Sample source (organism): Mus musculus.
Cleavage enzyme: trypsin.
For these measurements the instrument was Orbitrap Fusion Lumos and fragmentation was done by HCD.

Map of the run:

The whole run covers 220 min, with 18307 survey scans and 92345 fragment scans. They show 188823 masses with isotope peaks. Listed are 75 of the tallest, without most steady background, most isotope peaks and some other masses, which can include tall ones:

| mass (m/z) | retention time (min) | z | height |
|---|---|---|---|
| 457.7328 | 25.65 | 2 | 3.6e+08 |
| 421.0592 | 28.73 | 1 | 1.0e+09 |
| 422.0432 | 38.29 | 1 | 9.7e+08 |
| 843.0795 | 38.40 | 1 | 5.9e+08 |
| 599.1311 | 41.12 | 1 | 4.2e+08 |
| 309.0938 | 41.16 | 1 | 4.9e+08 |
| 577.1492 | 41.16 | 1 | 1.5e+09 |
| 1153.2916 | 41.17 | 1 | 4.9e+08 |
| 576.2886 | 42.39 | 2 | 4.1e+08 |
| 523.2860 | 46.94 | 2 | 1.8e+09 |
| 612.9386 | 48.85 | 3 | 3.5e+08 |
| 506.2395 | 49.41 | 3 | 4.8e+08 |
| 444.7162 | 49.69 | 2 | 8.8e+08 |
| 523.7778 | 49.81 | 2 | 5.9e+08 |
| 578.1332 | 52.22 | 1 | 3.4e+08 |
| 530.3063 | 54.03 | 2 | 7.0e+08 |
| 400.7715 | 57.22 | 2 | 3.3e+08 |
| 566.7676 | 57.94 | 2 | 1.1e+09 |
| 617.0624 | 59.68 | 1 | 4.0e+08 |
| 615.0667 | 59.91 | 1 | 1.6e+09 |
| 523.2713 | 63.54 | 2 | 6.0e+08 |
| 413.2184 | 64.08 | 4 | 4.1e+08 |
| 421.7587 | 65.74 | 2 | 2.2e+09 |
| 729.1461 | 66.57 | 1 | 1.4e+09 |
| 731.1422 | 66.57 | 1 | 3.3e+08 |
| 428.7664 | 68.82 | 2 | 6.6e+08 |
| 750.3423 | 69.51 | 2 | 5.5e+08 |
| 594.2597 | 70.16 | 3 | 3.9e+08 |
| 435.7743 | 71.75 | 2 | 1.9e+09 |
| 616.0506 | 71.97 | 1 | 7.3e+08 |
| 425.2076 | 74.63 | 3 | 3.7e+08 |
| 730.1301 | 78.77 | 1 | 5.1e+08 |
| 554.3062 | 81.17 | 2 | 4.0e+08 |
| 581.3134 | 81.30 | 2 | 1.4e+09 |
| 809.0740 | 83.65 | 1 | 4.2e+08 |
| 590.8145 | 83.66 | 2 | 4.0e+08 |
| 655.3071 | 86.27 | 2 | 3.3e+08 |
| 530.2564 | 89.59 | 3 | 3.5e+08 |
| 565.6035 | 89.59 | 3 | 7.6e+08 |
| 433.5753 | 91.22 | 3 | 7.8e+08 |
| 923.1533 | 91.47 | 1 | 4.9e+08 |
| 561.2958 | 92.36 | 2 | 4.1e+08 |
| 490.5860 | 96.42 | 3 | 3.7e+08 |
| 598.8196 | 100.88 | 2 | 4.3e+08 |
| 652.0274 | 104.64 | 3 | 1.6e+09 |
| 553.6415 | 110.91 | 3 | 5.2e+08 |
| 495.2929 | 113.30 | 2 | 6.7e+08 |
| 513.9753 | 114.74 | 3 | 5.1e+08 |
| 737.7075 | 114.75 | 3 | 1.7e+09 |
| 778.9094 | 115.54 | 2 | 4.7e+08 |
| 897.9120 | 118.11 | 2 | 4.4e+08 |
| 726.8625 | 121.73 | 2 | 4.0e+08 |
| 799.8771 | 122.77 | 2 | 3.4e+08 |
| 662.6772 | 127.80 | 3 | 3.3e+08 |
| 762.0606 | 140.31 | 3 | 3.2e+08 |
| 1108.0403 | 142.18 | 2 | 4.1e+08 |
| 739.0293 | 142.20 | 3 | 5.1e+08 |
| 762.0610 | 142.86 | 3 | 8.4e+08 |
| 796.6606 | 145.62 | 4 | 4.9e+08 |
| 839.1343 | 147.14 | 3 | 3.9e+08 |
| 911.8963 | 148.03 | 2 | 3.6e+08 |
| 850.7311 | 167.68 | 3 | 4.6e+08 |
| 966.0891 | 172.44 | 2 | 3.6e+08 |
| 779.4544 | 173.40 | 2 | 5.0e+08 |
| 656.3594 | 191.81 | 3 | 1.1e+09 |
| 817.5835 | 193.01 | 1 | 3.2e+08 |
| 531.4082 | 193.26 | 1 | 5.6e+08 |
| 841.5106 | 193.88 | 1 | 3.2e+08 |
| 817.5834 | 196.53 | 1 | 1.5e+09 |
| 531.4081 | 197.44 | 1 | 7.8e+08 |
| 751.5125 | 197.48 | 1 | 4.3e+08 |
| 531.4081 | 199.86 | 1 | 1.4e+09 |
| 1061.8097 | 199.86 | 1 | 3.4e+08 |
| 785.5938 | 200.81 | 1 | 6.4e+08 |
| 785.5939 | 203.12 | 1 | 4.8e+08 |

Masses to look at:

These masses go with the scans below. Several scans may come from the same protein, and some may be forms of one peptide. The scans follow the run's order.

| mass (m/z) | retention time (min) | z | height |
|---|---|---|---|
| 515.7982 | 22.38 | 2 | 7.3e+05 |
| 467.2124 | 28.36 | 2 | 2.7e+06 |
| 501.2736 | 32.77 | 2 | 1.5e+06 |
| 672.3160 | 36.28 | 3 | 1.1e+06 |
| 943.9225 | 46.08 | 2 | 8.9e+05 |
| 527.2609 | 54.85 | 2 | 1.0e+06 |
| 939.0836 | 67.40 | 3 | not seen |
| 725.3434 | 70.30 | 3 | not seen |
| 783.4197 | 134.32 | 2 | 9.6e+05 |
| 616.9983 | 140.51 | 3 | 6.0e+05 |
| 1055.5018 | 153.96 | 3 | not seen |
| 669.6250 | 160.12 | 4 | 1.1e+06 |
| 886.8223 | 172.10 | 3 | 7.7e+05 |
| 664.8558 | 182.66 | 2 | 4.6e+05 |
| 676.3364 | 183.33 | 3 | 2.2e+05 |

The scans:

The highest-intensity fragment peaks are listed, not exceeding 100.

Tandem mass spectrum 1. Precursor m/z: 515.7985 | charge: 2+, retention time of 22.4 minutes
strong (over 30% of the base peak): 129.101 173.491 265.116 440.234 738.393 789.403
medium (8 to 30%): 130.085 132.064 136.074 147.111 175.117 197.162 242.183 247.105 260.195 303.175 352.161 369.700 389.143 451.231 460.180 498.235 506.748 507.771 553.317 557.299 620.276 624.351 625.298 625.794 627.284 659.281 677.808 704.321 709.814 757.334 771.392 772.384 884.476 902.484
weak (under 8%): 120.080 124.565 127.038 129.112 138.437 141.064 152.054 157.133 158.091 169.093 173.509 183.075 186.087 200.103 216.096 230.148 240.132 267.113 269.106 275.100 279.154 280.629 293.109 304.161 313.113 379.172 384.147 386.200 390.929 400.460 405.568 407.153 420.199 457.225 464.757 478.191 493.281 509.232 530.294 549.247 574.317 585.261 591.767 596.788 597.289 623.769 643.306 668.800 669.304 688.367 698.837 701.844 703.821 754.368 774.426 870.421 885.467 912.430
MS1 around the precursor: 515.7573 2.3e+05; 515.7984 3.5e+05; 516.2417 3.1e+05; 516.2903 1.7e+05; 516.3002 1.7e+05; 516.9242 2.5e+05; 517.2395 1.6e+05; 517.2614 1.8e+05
Ion assignments: 147.111 -> y1+ +K, 260.195 -> y2+ +L, 574.317 -> y5+ +ANE, 789.403 -> y7+ +TN, 902.484 -> y8+ +I, 242.183 -> b2+ +KI, 771.392 -> b7+, 386.200 -> b7++, 884.476 -> b8+ +L, 129.101 -> y1-H2O+, 130.085 -> y1-NH3+, 885.467 -> y8-NH3+, 754.368 -> b7-NH3+
Proposed sequence: KITNANELK
How sure: confident
From: Unconventional myosin-IXb (Myo9b, Q9QY06)

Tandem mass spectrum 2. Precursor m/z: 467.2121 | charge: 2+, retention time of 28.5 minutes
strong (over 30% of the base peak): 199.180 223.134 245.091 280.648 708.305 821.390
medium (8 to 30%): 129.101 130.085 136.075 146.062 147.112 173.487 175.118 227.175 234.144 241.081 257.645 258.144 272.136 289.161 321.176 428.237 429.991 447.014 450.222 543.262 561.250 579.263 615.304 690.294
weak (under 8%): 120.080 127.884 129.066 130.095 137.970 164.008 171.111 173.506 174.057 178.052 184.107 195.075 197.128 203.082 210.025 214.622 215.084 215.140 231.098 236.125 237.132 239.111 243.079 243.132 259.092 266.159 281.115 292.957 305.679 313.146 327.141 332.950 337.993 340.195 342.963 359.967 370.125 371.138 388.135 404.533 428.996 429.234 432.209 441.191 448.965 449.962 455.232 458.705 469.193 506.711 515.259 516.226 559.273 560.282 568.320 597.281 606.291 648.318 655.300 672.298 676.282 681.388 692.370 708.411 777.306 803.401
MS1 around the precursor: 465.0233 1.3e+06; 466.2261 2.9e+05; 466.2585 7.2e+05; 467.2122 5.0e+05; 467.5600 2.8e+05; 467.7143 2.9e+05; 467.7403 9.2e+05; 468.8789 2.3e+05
Ion assignments: 147.112 -> y1+ +K, 234.144 -> y2+ +S, 450.222 -> y4+ +SE, 579.263 -> y5+ +E, 708.305 -> y6+ +E, 129.101 -> y1-H2O+, 130.085 -> y1-NH3+, 432.209 -> y4-H2O+, 561.250 -> y5-H2O+, 690.294 -> y6-H2O+, 458.705 -> precursor-NH3++
Proposed sequence: QPEESESK
How sure: confident
From: Protein SON (Son, Q9QX47)

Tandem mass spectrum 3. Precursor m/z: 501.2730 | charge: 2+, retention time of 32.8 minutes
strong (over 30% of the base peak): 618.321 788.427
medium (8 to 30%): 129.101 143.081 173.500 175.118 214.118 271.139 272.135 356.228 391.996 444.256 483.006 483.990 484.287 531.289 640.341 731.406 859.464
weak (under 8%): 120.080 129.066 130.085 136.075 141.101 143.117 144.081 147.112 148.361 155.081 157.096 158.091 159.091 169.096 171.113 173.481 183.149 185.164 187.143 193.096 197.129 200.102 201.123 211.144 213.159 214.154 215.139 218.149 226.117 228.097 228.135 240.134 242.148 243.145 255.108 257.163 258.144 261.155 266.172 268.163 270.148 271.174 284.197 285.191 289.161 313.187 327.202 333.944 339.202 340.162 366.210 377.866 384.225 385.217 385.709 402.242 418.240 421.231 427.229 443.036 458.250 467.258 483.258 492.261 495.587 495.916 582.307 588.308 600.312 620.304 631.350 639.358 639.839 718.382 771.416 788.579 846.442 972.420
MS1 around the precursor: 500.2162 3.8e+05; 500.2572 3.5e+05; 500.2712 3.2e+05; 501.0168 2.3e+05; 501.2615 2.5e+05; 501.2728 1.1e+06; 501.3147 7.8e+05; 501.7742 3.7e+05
Ion assignments: 175.118 -> y1+ +R, 444.256 -> y4+ +PAT, 531.289 -> y5+ +S, 618.321 -> y6+ +S, 731.406 -> y7+ +I, 366.210 -> y7++, 788.427 -> y8+ +G, 859.464 -> y9+ +A, 143.081 -> b2+ +AA, 214.118 -> b3+ +A, 271.139 -> b4+ +G, 384.225 -> b5+ +I, 158.091 -> y1-NH3+, 427.229 -> y4-NH3+, 600.312 -> y6-H2O+, 385.709 -> y8-H2O++, 421.231 -> y9-H2O++, 243.145 -> a4+, 356.228 -> a5+, 492.261 -> precursor-H2O++, 129.066 -> AG internal, 141.101 -> PA-CO internal, 143.117 -> GI-CO internal, 169.096 -> PA internal, 171.113 -> GI internal, 200.102 -> AAG internal, 201.123 -> IS internal, 240.134 -> GIS-H2O internal, 242.148 -> AGI internal, 258.144 -> GIS internal, 313.187 -> AAGI internal
Proposed sequence: AAAGISSPATR
How sure: confident
From: a variant or close relative of Unconventional myosin-IXb (Myo9b, Q9QY06)

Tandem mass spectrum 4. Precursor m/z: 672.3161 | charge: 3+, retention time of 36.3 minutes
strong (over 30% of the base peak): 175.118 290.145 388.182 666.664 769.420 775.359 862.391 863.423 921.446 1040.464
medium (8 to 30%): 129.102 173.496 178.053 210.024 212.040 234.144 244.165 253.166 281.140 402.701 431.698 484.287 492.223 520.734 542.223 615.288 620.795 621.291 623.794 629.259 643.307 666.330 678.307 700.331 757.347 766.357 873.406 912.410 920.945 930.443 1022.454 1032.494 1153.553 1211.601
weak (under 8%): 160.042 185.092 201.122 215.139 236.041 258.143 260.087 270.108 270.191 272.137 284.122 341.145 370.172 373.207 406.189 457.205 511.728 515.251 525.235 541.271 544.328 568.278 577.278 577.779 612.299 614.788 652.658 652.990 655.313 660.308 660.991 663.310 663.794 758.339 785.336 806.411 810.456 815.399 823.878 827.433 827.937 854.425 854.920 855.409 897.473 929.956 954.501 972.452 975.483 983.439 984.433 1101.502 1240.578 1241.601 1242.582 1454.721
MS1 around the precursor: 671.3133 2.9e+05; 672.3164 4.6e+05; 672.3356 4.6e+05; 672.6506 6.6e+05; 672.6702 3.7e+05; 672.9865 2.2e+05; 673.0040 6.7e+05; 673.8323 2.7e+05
Ion assignments: 234.144 -> y2+ +SK, 406.189 -> y4+ +GD, 621.291 -> y6+ +SQ, 678.307 -> y7+ +G, 775.359 -> y8+ +P, 862.391 -> y9+ +S, 431.698 -> y9++, 975.483 -> y10+ +L, 1032.494 -> y11+ +G, 388.182 -> b4+, 643.307 -> b7+ +PSA, 700.331 -> b8+ +G, 912.410 -> b10+ +PD, 983.439 -> b11+ +A, 492.223 -> b11++, 1040.464 -> b12+ +G, 520.734 -> b12++, 1153.553 -> b13+ +L, 577.278 -> b13++, 1240.578 -> b14+ +S, 620.795 -> b14++, 129.102 -> y1-H2O+, 660.308 -> y7-H2O+, 757.347 -> y8-H2O+, 758.339 -> y8-NH3+, 370.172 -> b4-H2O+, 1022.454 -> b12-H2O+, 511.728 -> b12-H2O++, 568.278 -> b13-H2O++, 258.143 -> GLS internal, 260.087 -> SGD internal, 270.108 -> GDP internal, 284.122 -> PDA internal, 341.145 -> AGPD internal, 542.223 -> PGSQGD internal, 577.779 -> b13++ iso1
Proposed sequence: KSGDPSAGPDAGLSPGSQGDSK
How sure: confident
From: Unconventional myosin-IXb (Myo9b, Q9QY06)

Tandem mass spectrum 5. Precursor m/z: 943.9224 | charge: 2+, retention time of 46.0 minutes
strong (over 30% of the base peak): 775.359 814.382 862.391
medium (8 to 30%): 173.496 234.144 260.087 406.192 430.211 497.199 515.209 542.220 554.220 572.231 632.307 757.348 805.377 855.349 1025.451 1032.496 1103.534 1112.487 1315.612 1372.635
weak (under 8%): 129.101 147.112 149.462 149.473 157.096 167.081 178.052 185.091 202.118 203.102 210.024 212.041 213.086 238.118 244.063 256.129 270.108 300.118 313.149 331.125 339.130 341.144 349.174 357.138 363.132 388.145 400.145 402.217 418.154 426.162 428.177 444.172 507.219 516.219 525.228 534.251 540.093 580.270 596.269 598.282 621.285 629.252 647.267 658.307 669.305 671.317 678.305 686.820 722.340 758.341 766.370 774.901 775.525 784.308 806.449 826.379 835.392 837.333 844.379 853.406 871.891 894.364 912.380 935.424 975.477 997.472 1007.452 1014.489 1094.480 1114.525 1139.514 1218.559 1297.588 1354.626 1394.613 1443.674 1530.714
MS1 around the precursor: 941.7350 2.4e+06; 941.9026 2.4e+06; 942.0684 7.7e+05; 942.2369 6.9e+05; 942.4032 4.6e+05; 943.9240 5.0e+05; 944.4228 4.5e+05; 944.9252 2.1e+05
Against scan 4, this peptide measures about 128.10 Da lighter. The peaks in common include that scan's y2+, y4+, y6+, y7+, y8+, y9+, y10+ and y11+. Moved by the same mass: scan 4's b4+ to 260.087 (b3+ here), b7+ to 515.209 (b6+ here), b8+ to 572.231 (b7+ here), b10+ to 784.308 (b9+ here), b11+ to 855.349 (b10+ here).
Ion assignments: 147.112 -> y1+ +K, 234.144 -> y2+ +S, 349.174 -> y3+ +D, 406.192 -> y4+ +G, 534.251 -> y5+ +Q, 621.285 -> y6+ +S, 678.305 -> y7+ +G, 775.359 -> y8+ +P, 862.391 -> y9+ +S, 975.477 -> y10+ +L, 1032.496 -> y11+ +G, 1103.534 -> y12+ +A, 1218.559 -> y13+ +D, 1315.612 -> y14+ +P, 658.307 -> y14++, 1372.635 -> y15+ +G, 686.820 -> y15++, 1443.674 -> y16+ +A, 722.340 -> y16++, 1530.714 -> y17+ +S, 814.382 -> y18++ +P, 871.891 -> y19++ +D, 260.087 -> b3+ +SGD, 357.138 -> b4+ +P, 444.172 -> b5+ +S, 515.209 -> b6+ +A, 572.231 -> b7+ +G, 784.308 -> b9+ +PD, 855.349 -> b10+ +A, 1025.451 -> b12+ +GL, 1112.487 -> b13+ +S, 129.101 -> y1-H2O+, 757.348 -> y8-H2O+, 844.379 -> y9-H2O+, 1014.489 -> y11-H2O+, 1354.626 -> y15-H2O+, 805.377 -> y18-H2O++, 339.130 -> b4-H2O+, 426.162 -> b5-H2O+, 497.199 -> b6-H2O+, 554.220 -> b7-H2O+, 837.333 -> b10-H2O+, 894.364 -> b11-H2O+, 1007.452 -> b12-H2O+, 1094.480 -> b13-H2O+, 157.096 -> PS-CO internal, 167.081 -> PS-H2O internal, 185.091 -> PS internal, 213.086 -> DP internal, 238.118 -> PSA-H2O internal, 256.129 -> PSA internal, 270.108 -> GDP internal, 300.118 -> DPS internal, 313.149 -> PSAG internal, 341.144 -> AGPD internal, 388.145 -> SQGD internal, 525.228 -> PSAGPD internal, 542.220 -> PGSQGD internal
Proposed sequence: SGDPSAGPDAGLSPGSQGDSK
How sure: confident
From: Unconventional myosin-IXb (Myo9b, Q9QY06)

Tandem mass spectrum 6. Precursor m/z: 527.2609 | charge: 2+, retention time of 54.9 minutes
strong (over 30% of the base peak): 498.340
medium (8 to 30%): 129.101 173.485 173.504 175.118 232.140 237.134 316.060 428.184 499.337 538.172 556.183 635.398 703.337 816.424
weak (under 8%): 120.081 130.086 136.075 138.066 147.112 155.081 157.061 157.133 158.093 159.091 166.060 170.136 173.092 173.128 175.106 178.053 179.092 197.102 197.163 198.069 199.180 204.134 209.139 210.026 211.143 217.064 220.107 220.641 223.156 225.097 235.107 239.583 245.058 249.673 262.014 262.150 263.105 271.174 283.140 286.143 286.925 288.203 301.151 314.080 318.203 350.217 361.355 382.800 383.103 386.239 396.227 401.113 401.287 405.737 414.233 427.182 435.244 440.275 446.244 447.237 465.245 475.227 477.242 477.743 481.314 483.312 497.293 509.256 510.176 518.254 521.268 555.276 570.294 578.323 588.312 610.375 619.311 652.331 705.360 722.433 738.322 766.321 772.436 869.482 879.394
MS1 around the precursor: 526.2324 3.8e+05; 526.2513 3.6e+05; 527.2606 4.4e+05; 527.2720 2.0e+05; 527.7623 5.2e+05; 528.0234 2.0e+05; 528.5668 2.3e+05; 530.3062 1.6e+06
Ion assignments: 175.118 -> y1+ +R, 288.203 -> y2+ +I, 401.287 -> y3+ +I, 498.340 -> y4+ +P, 249.673 -> y4++, 635.398 -> y5+ +H, 318.203 -> y5++, 722.433 -> y6+ +S, 245.058 -> b2+ +C[Pyro-carbamidomethyl]T, 556.183 -> b5+ +SSH, 766.321 -> b7+ +PI, 879.394 -> b8+ +I, 158.093 -> y1-NH3+, 271.174 -> y2-NH3+, 481.314 -> y4-NH3+, 396.227 -> y7-H2O++, 447.237 -> y8-NH3++, 314.080 -> b3-H2O+, 401.113 -> b4-H2O+, 538.172 -> b5-H2O+, 217.064 -> a2+, 738.322 -> a7+, 518.254 -> precursor-H2O++
Proposed sequence: C[Pyro-carbamidomethyl]TSSHPIIR
How sure: leaning
From: Coiled-coil-helix-coiled-coil-helix domain-containing protein 5 (Chchd5, Q9CQP3), if the peptide is right

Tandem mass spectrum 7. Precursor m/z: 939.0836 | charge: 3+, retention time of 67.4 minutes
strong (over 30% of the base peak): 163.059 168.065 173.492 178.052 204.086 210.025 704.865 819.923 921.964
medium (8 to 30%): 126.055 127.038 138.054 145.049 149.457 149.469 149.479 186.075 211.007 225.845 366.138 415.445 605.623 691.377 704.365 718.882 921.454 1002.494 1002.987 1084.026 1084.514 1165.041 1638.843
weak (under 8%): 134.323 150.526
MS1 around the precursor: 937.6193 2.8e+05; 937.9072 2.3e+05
Ion assignments: no ion series assigned
Proposed sequence: no peptide assigned

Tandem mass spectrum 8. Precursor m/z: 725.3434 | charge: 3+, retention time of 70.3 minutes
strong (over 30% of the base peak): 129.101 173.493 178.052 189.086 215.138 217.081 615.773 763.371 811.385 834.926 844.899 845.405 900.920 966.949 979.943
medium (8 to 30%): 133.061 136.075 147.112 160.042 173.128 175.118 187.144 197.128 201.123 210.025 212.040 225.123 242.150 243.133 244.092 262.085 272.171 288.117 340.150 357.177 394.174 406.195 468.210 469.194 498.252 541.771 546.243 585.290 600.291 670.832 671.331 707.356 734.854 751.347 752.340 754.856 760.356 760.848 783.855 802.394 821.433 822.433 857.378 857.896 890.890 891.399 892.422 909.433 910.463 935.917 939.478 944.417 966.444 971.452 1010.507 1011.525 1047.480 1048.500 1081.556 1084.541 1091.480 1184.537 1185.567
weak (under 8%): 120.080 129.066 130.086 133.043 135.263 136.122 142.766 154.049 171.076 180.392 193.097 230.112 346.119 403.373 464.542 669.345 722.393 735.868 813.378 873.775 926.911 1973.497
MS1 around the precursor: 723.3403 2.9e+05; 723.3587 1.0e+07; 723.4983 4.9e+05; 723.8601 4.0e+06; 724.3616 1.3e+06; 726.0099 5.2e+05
Ion assignments: 175.118 -> y1+ +R, 498.252 -> y3+ +WH, 585.290 -> y4+ +S, 811.385 -> y6+ +PE, 406.195 -> y6++, 939.478 -> y7+ +K, 1010.507 -> y8+ +A, 1081.556 -> y9+ +A, 670.832 -> y11++ +C[Carbamidomethyl]V, 734.854 -> y12++ +Q, 763.371 -> y13++ +G, 844.899 -> y14++ +Y, 966.444 -> y16++ +DQ, 243.133 -> b2+ +EL, 754.856 -> y13-NH3++, 225.123 -> b2-H2O+, 340.150 -> b3-H2O+, 468.210 -> b4-H2O+, 469.194 -> b4-NH3+, 215.138 -> a2+, 242.150 -> VAA internal, 346.119 -> GQC[Carbamidomethyl] internal, 357.177 -> LDQ internal, 133.043 -> imm. C(cam), 136.075 -> imm. Y, 671.331 -> y11++ iso1, 845.405 -> y14++ iso1, 966.949 -> y16++ iso1
Proposed sequence: ELDQYGQC[Carbamidomethyl]VAAKPESWHR
How sure: confident
From: Coiled-coil-helix-coiled-coil-helix domain-containing protein 5 (Chchd5, Q9CQP3)

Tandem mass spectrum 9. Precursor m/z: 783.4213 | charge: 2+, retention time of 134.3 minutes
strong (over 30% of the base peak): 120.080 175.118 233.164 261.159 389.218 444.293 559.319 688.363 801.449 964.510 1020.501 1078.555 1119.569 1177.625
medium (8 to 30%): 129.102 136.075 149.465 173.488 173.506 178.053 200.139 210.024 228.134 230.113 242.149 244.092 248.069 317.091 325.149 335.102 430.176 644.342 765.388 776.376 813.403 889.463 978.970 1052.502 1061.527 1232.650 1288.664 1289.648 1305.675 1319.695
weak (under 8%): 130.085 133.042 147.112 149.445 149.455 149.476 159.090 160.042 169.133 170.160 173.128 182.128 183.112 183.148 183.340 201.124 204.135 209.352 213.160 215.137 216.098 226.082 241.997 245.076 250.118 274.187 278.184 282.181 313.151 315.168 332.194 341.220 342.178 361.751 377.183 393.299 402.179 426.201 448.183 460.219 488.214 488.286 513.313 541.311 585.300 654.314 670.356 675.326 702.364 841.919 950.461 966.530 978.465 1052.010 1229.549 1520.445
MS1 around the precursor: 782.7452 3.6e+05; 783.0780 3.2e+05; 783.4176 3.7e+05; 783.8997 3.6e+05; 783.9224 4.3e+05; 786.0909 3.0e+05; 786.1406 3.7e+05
Ion assignments: 175.118 -> y1+ +R, 274.187 -> y2+ +V, 444.293 -> y4+ +GI, 559.319 -> y5+ +N[Deamidated], 688.363 -> y6+ +E, 801.449 -> y7+ +L, 964.510 -> y8+ +Y, 1078.555 -> y9+ +N, 1177.625 -> y10+ +V, 1305.675 -> y11+ +Q, 261.159 -> b2+ +FI, 389.218 -> b3+ +Q, 488.286 -> b4+ +V, 765.388 -> b6+ +NY, 670.356 -> y6-H2O+, 1061.527 -> y9-NH3+, 1288.664 -> y11-NH3+, 644.342 -> y11-H2O++, 585.300 -> b5-NH3+, 233.164 -> a2+, 200.139 -> QV-CO internal, 213.160 -> IV internal, 228.134 -> QV internal, 242.149 -> IQ internal, 245.076 -> EN[Deamidated] internal, 341.220 -> IQV internal, 342.178 -> QVN internal, 377.183 -> VNY internal, 120.080 -> imm. F, 136.075 -> imm. Y
Proposed sequence: FIQVNYLEN[Deamidated]GIVR
How sure: confident
From: Unconventional myosin-IXb (Myo9b, Q9QY06)

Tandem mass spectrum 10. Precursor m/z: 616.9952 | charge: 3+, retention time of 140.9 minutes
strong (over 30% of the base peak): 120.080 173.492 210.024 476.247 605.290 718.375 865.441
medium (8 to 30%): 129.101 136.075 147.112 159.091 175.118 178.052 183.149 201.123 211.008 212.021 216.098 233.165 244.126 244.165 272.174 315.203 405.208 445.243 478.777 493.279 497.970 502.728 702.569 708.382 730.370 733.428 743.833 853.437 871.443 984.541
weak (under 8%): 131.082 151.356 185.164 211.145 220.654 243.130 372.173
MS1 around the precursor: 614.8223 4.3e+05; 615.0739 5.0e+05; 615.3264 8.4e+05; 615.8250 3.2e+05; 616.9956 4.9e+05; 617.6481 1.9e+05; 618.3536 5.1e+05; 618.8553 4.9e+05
Ion assignments: 175.118 -> y1+ +R, 405.208 -> y3+ +TE, 476.247 -> y4+ +A, 605.290 -> y5+ +E, 718.375 -> y6+ +I, 865.441 -> y7+ +F, 216.098 -> b2+ +SQ, 445.243 -> b4+ +KT, 871.443 -> b8+, 984.541 -> b9+ +L, 853.437 -> b8-H2O+, 183.149 -> PI-CO internal, 201.123 -> SL internal, 211.145 -> PI internal, 120.080 -> imm. F
Proposed sequence: SQKTPIESLFIEATER
How sure: confident
From: Unconventional myosin-IXb (Myo9b, Q9QY06)

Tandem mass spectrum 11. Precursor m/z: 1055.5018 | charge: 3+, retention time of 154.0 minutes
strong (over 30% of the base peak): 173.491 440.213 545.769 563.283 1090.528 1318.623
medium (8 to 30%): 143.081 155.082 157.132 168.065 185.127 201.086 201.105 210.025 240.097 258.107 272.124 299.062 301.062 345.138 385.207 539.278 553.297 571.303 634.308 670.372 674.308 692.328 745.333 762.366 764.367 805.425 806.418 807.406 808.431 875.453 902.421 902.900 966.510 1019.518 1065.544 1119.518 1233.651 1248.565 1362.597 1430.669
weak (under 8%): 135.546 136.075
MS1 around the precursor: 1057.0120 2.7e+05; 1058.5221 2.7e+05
Ion assignments: 563.283 -> y5+, 692.328 -> y6+ +E, 805.425 -> y7+ +L, 1090.528 -> y10+ +PGM, 545.769 -> y10++, 1318.623 -> y12+ +PM, 143.081 -> b2+ +AA, 272.124 -> b3+ +E, 385.207 -> b4+ +L, 571.303 -> b6+ +SV, 670.372 -> b7+ +V, 674.308 -> y6-H2O+, 553.297 -> b6-H2O+, 155.082 -> PG internal, 201.086 -> AE internal, 240.097 -> EQ-H2O internal, 258.107 -> EQ internal, 345.138 -> SEQ internal
Proposed sequence: AAELSVVSTSVISEQ[Deamidated]SEQPMPGMLEPSMTK
How sure: tentative
Close rivals: AAELSVVSTSVISEQSEQ[Deamidated]PMPGMLEPSMTK [doubtful]; AAELSVVSTSVISEQSEQPMPGMLEPSMTK at M+1 [doubtful]
A deamidated peptide is hard to tell from a heavier isotope of the unmodified one.
From: Protein SON (Son, Q9QX47)

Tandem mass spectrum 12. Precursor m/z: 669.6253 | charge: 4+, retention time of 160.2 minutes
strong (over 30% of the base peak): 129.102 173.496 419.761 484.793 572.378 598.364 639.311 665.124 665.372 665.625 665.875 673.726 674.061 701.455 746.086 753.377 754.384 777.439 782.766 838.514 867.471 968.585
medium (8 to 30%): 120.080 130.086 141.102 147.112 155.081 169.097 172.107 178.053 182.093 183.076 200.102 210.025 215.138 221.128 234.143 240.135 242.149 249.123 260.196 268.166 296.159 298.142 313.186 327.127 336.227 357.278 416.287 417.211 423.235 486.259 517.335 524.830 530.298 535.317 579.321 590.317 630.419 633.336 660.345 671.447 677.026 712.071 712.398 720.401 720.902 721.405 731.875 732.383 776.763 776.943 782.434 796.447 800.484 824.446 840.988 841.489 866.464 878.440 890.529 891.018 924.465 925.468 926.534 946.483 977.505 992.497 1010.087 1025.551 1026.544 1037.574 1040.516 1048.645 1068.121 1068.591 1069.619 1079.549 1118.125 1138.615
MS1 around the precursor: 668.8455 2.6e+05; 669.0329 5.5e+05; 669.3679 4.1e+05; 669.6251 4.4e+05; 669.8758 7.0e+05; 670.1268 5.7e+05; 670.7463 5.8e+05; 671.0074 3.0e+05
Ion assignments: 147.112 -> y1+ +K, 260.196 -> y2+ +L, 416.287 -> y4+ +GV, 517.335 -> y5+ +T, 630.419 -> y6+ +I, 701.455 -> y7+ +A, 838.514 -> y8+ +H, 419.761 -> y8++, 1048.645 -> y10+ +PI, 524.830 -> y10++, 598.364 -> y11++ +F, 720.401 -> y13++ +ED, 776.943 -> y14++ +L, 840.988 -> y15++ +K, 890.529 -> y16++ +V, 1010.087 -> y19++ +PAA, 673.726 -> y19+++, 712.071 -> y20+++ +D, 1118.125 -> y21++ +T, 200.102 -> b2+ +QA, 313.186 -> b3+ +L, 129.102 -> y1-H2O+, 130.086 -> y1-NH3+, 182.093 -> b2-H2O+, 183.076 -> b2-NH3+, 296.159 -> b3-NH3+, 423.235 -> b4-H2O+, 639.311 -> b6-H2O+, 878.440 -> b9-H2O+, 977.505 -> b10-H2O+, 731.875 -> b14-H2O++, 172.107 -> a2+, 665.124 -> precursor-H2O++++, 665.372 -> precursor-NH3++++, 141.102 -> PA-CO internal, 169.097 -> PA internal, 215.138 -> IT internal, 240.135 -> PAA internal, 242.149 -> LQ internal, 486.259 -> KLED internal, 120.080 -> imm. F, 665.625 -> precursor-NH3++++ iso1, 665.875 -> precursor-NH3++++ iso2, 674.061 -> y19+++ iso1, 720.902 -> y13++ iso1, 721.405 -> y13++ iso2, 841.489 -> y15++ iso1
Proposed sequence: QALQTDPAAVKLEDFPIHAITGVLK
How sure: confident
From: Unconventional myosin-IXb (Myo9b, Q9QY06)

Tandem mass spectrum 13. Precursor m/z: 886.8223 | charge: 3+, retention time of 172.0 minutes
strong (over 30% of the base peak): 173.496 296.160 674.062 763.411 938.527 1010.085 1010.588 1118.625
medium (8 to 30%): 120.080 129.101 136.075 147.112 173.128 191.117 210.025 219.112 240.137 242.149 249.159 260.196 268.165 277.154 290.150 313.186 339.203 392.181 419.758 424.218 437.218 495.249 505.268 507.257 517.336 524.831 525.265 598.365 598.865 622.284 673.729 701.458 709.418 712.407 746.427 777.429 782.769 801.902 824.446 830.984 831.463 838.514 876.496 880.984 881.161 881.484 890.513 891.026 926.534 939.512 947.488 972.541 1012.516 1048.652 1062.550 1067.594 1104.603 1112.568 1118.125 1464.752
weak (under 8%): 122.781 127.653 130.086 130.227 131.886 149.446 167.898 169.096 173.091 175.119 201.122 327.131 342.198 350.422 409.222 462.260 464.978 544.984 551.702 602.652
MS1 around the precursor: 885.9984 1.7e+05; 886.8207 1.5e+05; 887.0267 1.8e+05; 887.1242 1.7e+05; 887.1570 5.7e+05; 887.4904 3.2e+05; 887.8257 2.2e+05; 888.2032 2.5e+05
Compared with scan 12, this peptide measures about 17.03 Da lighter. The peaks in common include scan 12's y8+, y8++, y10+, y10++, y11++, y16++, y19++ and y21++. Moved by the same mass: that scan's b3+ to 296.160.
Ion assignments: 147.112 -> y1+ +K, 260.196 -> y2+ +L, 517.336 -> y5+ +TGV, 701.458 -> y7+ +AI, 838.514 -> y8+ +H, 419.758 -> y8++, 1048.652 -> y10+ +PI, 524.831 -> y10++, 598.365 -> y11++ +F, 890.513 -> y16++, 1010.085 -> y19++ +PAA, 1067.594 -> y20++ +D, 1118.125 -> y21++ +T, 296.160 -> b3+ +[Gln->pyro-Glu]-QAL, 424.218 -> b4+ +Q, 525.265 -> b5+ +T, 129.101 -> y1-H2O+, 130.086 -> y1-NH3+, 507.257 -> b5-H2O+, 622.284 -> b6-H2O+, 1062.550 -> b20-H2O++, 268.165 -> a3+, 881.161 -> precursor-NH3+++, 242.149 -> AAV internal, 313.186 -> ALQ internal, 339.203 -> PAAV internal, 120.080 -> imm. F, 598.865 -> y11++ iso1, 1010.588 -> y19++ iso1
Proposed sequence: [Gln->pyro-Glu]-QALQTDPAAVKLEDFPIHAITGVLK
How sure: confident
From: Unconventional myosin-IXb (Myo9b, Q9QY06)

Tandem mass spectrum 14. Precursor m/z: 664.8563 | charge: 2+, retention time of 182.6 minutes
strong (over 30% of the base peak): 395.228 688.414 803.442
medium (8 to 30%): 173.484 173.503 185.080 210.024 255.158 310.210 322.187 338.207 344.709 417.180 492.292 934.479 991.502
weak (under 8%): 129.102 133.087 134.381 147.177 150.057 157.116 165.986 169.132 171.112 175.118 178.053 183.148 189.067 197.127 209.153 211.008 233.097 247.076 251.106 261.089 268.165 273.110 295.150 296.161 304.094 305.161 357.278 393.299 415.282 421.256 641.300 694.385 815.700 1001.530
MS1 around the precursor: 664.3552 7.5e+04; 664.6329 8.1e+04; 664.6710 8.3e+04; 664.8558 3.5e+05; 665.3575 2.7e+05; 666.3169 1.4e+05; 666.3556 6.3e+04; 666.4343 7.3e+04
Ion assignments: 175.118 -> y1+ +R, 322.187 -> y2+ +F, 421.256 -> y3+ +V, 492.292 -> y4+ +A, 688.414 -> y6+ +PV, 344.709 -> y6++, 803.442 -> y7+ +D, 934.479 -> y8+ +M, 991.502 -> y9+ +G, 338.207 -> b3+ +[Gln->pyro-Glu]-QLI, 395.228 -> b4+ +G, 641.300 -> b6+ +MD, 305.161 -> y2-NH3+, 197.127 -> a2+, 310.210 -> a3+, 171.112 -> IG internal, 189.067 -> GM internal, 247.076 -> MD internal, 268.165 -> PVA internal, 304.094 -> GMD internal, 417.180 -> IGMD internal
Proposed sequence: [Gln->pyro-Glu]-QLIGMDPVAVFR
How sure: confident
From: Unconventional myosin-IXb (Myo9b, Q9QY06)

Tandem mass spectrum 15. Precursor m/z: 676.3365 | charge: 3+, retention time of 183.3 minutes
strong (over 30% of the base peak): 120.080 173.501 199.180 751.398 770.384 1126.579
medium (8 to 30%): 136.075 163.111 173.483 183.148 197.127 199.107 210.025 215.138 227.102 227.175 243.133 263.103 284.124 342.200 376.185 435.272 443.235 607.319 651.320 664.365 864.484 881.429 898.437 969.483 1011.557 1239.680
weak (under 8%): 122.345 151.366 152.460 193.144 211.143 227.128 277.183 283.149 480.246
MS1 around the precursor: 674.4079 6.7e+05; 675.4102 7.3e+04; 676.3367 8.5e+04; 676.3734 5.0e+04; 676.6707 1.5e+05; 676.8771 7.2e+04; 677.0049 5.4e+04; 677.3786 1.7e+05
Ion assignments: 435.272 -> y3+ +FLR, 607.319 -> y5+ +GD, 770.384 -> y6+ +Y, 898.437 -> y7+ +Q, 969.483 -> y8+ +A, 243.133 -> b2+ +EL, 881.429 -> y7-NH3+, 215.138 -> a2+, 376.185 -> DFL internal, 443.235 -> PLMT internal, 120.080 -> imm. F, 136.075 -> imm. Y
Proposed sequence: ELPEPLMTFAQYGDFLR
How sure: fairly confident
From: Unconventional myosin-IXb (Myo9b, Q9QY06)
Probably mixed in: IIDFLSALEGFK (2+, m/z 676.88): 227.175 -> b2+, 342.200 -> b3+, 480.246 -> y4+, 664.365 -> y6+, 751.398 -> y7+, 864.484 -> y8+, 1011.557 -> y9+, 1126.579 -> y10+

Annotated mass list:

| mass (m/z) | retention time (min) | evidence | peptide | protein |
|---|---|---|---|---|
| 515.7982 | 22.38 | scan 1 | KITNANELK | Myo9b |
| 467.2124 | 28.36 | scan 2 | QPEESESK | Son |
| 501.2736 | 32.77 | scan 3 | AAAGISSPATR | a variant or close relative of Myo9b |
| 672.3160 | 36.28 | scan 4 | KSGDPSAGPDAGLSPGSQGDSK | Myo9b |
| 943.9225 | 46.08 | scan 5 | SGDPSAGPDAGLSPGSQGDSK | Myo9b |
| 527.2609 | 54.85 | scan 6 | C[Pyro-carbamidomethyl]TSSHPIIR (uncertain) | Chchd5, if the peptide is right |
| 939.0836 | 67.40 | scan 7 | unknown | - |
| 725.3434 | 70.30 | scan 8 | ELDQYGQC[Carbamidomethyl]VAAKPESWHR | Chchd5 |
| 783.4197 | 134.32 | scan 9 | FIQVNYLEN[Deamidated]GIVR | Myo9b |
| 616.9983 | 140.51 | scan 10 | SQKTPIESLFIEATER | Myo9b |
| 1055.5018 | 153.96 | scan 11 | AAELSVVSTSVISEQ[Deamidated]SEQPMPGMLEPSMTK (uncertain) | Son |
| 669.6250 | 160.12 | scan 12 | QALQTDPAAVKLEDFPIHAITGVLK | Myo9b |
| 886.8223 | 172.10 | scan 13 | [Gln->pyro-Glu]-QALQTDPAAVKLEDFPIHAITGVLK | Myo9b |
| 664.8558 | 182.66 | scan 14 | [Gln->pyro-Glu]-QLIGMDPVAVFR | Myo9b |
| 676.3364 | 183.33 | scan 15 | ELPEPLMTFAQYGDFLR | Myo9b |

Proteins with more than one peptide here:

- Scans 1, 3, 4, 5, 9, 10, 12, 13, 14 and 15: 9 peptides of Unconventional myosin-IXb (Myo9b, Q9QY06) or of its close relatives.
- Scans 2 and 11: 2 peptides of Protein SON (Son, Q9QX47). These scans cover residues 132-139 and 208-237 of its 2444 residues.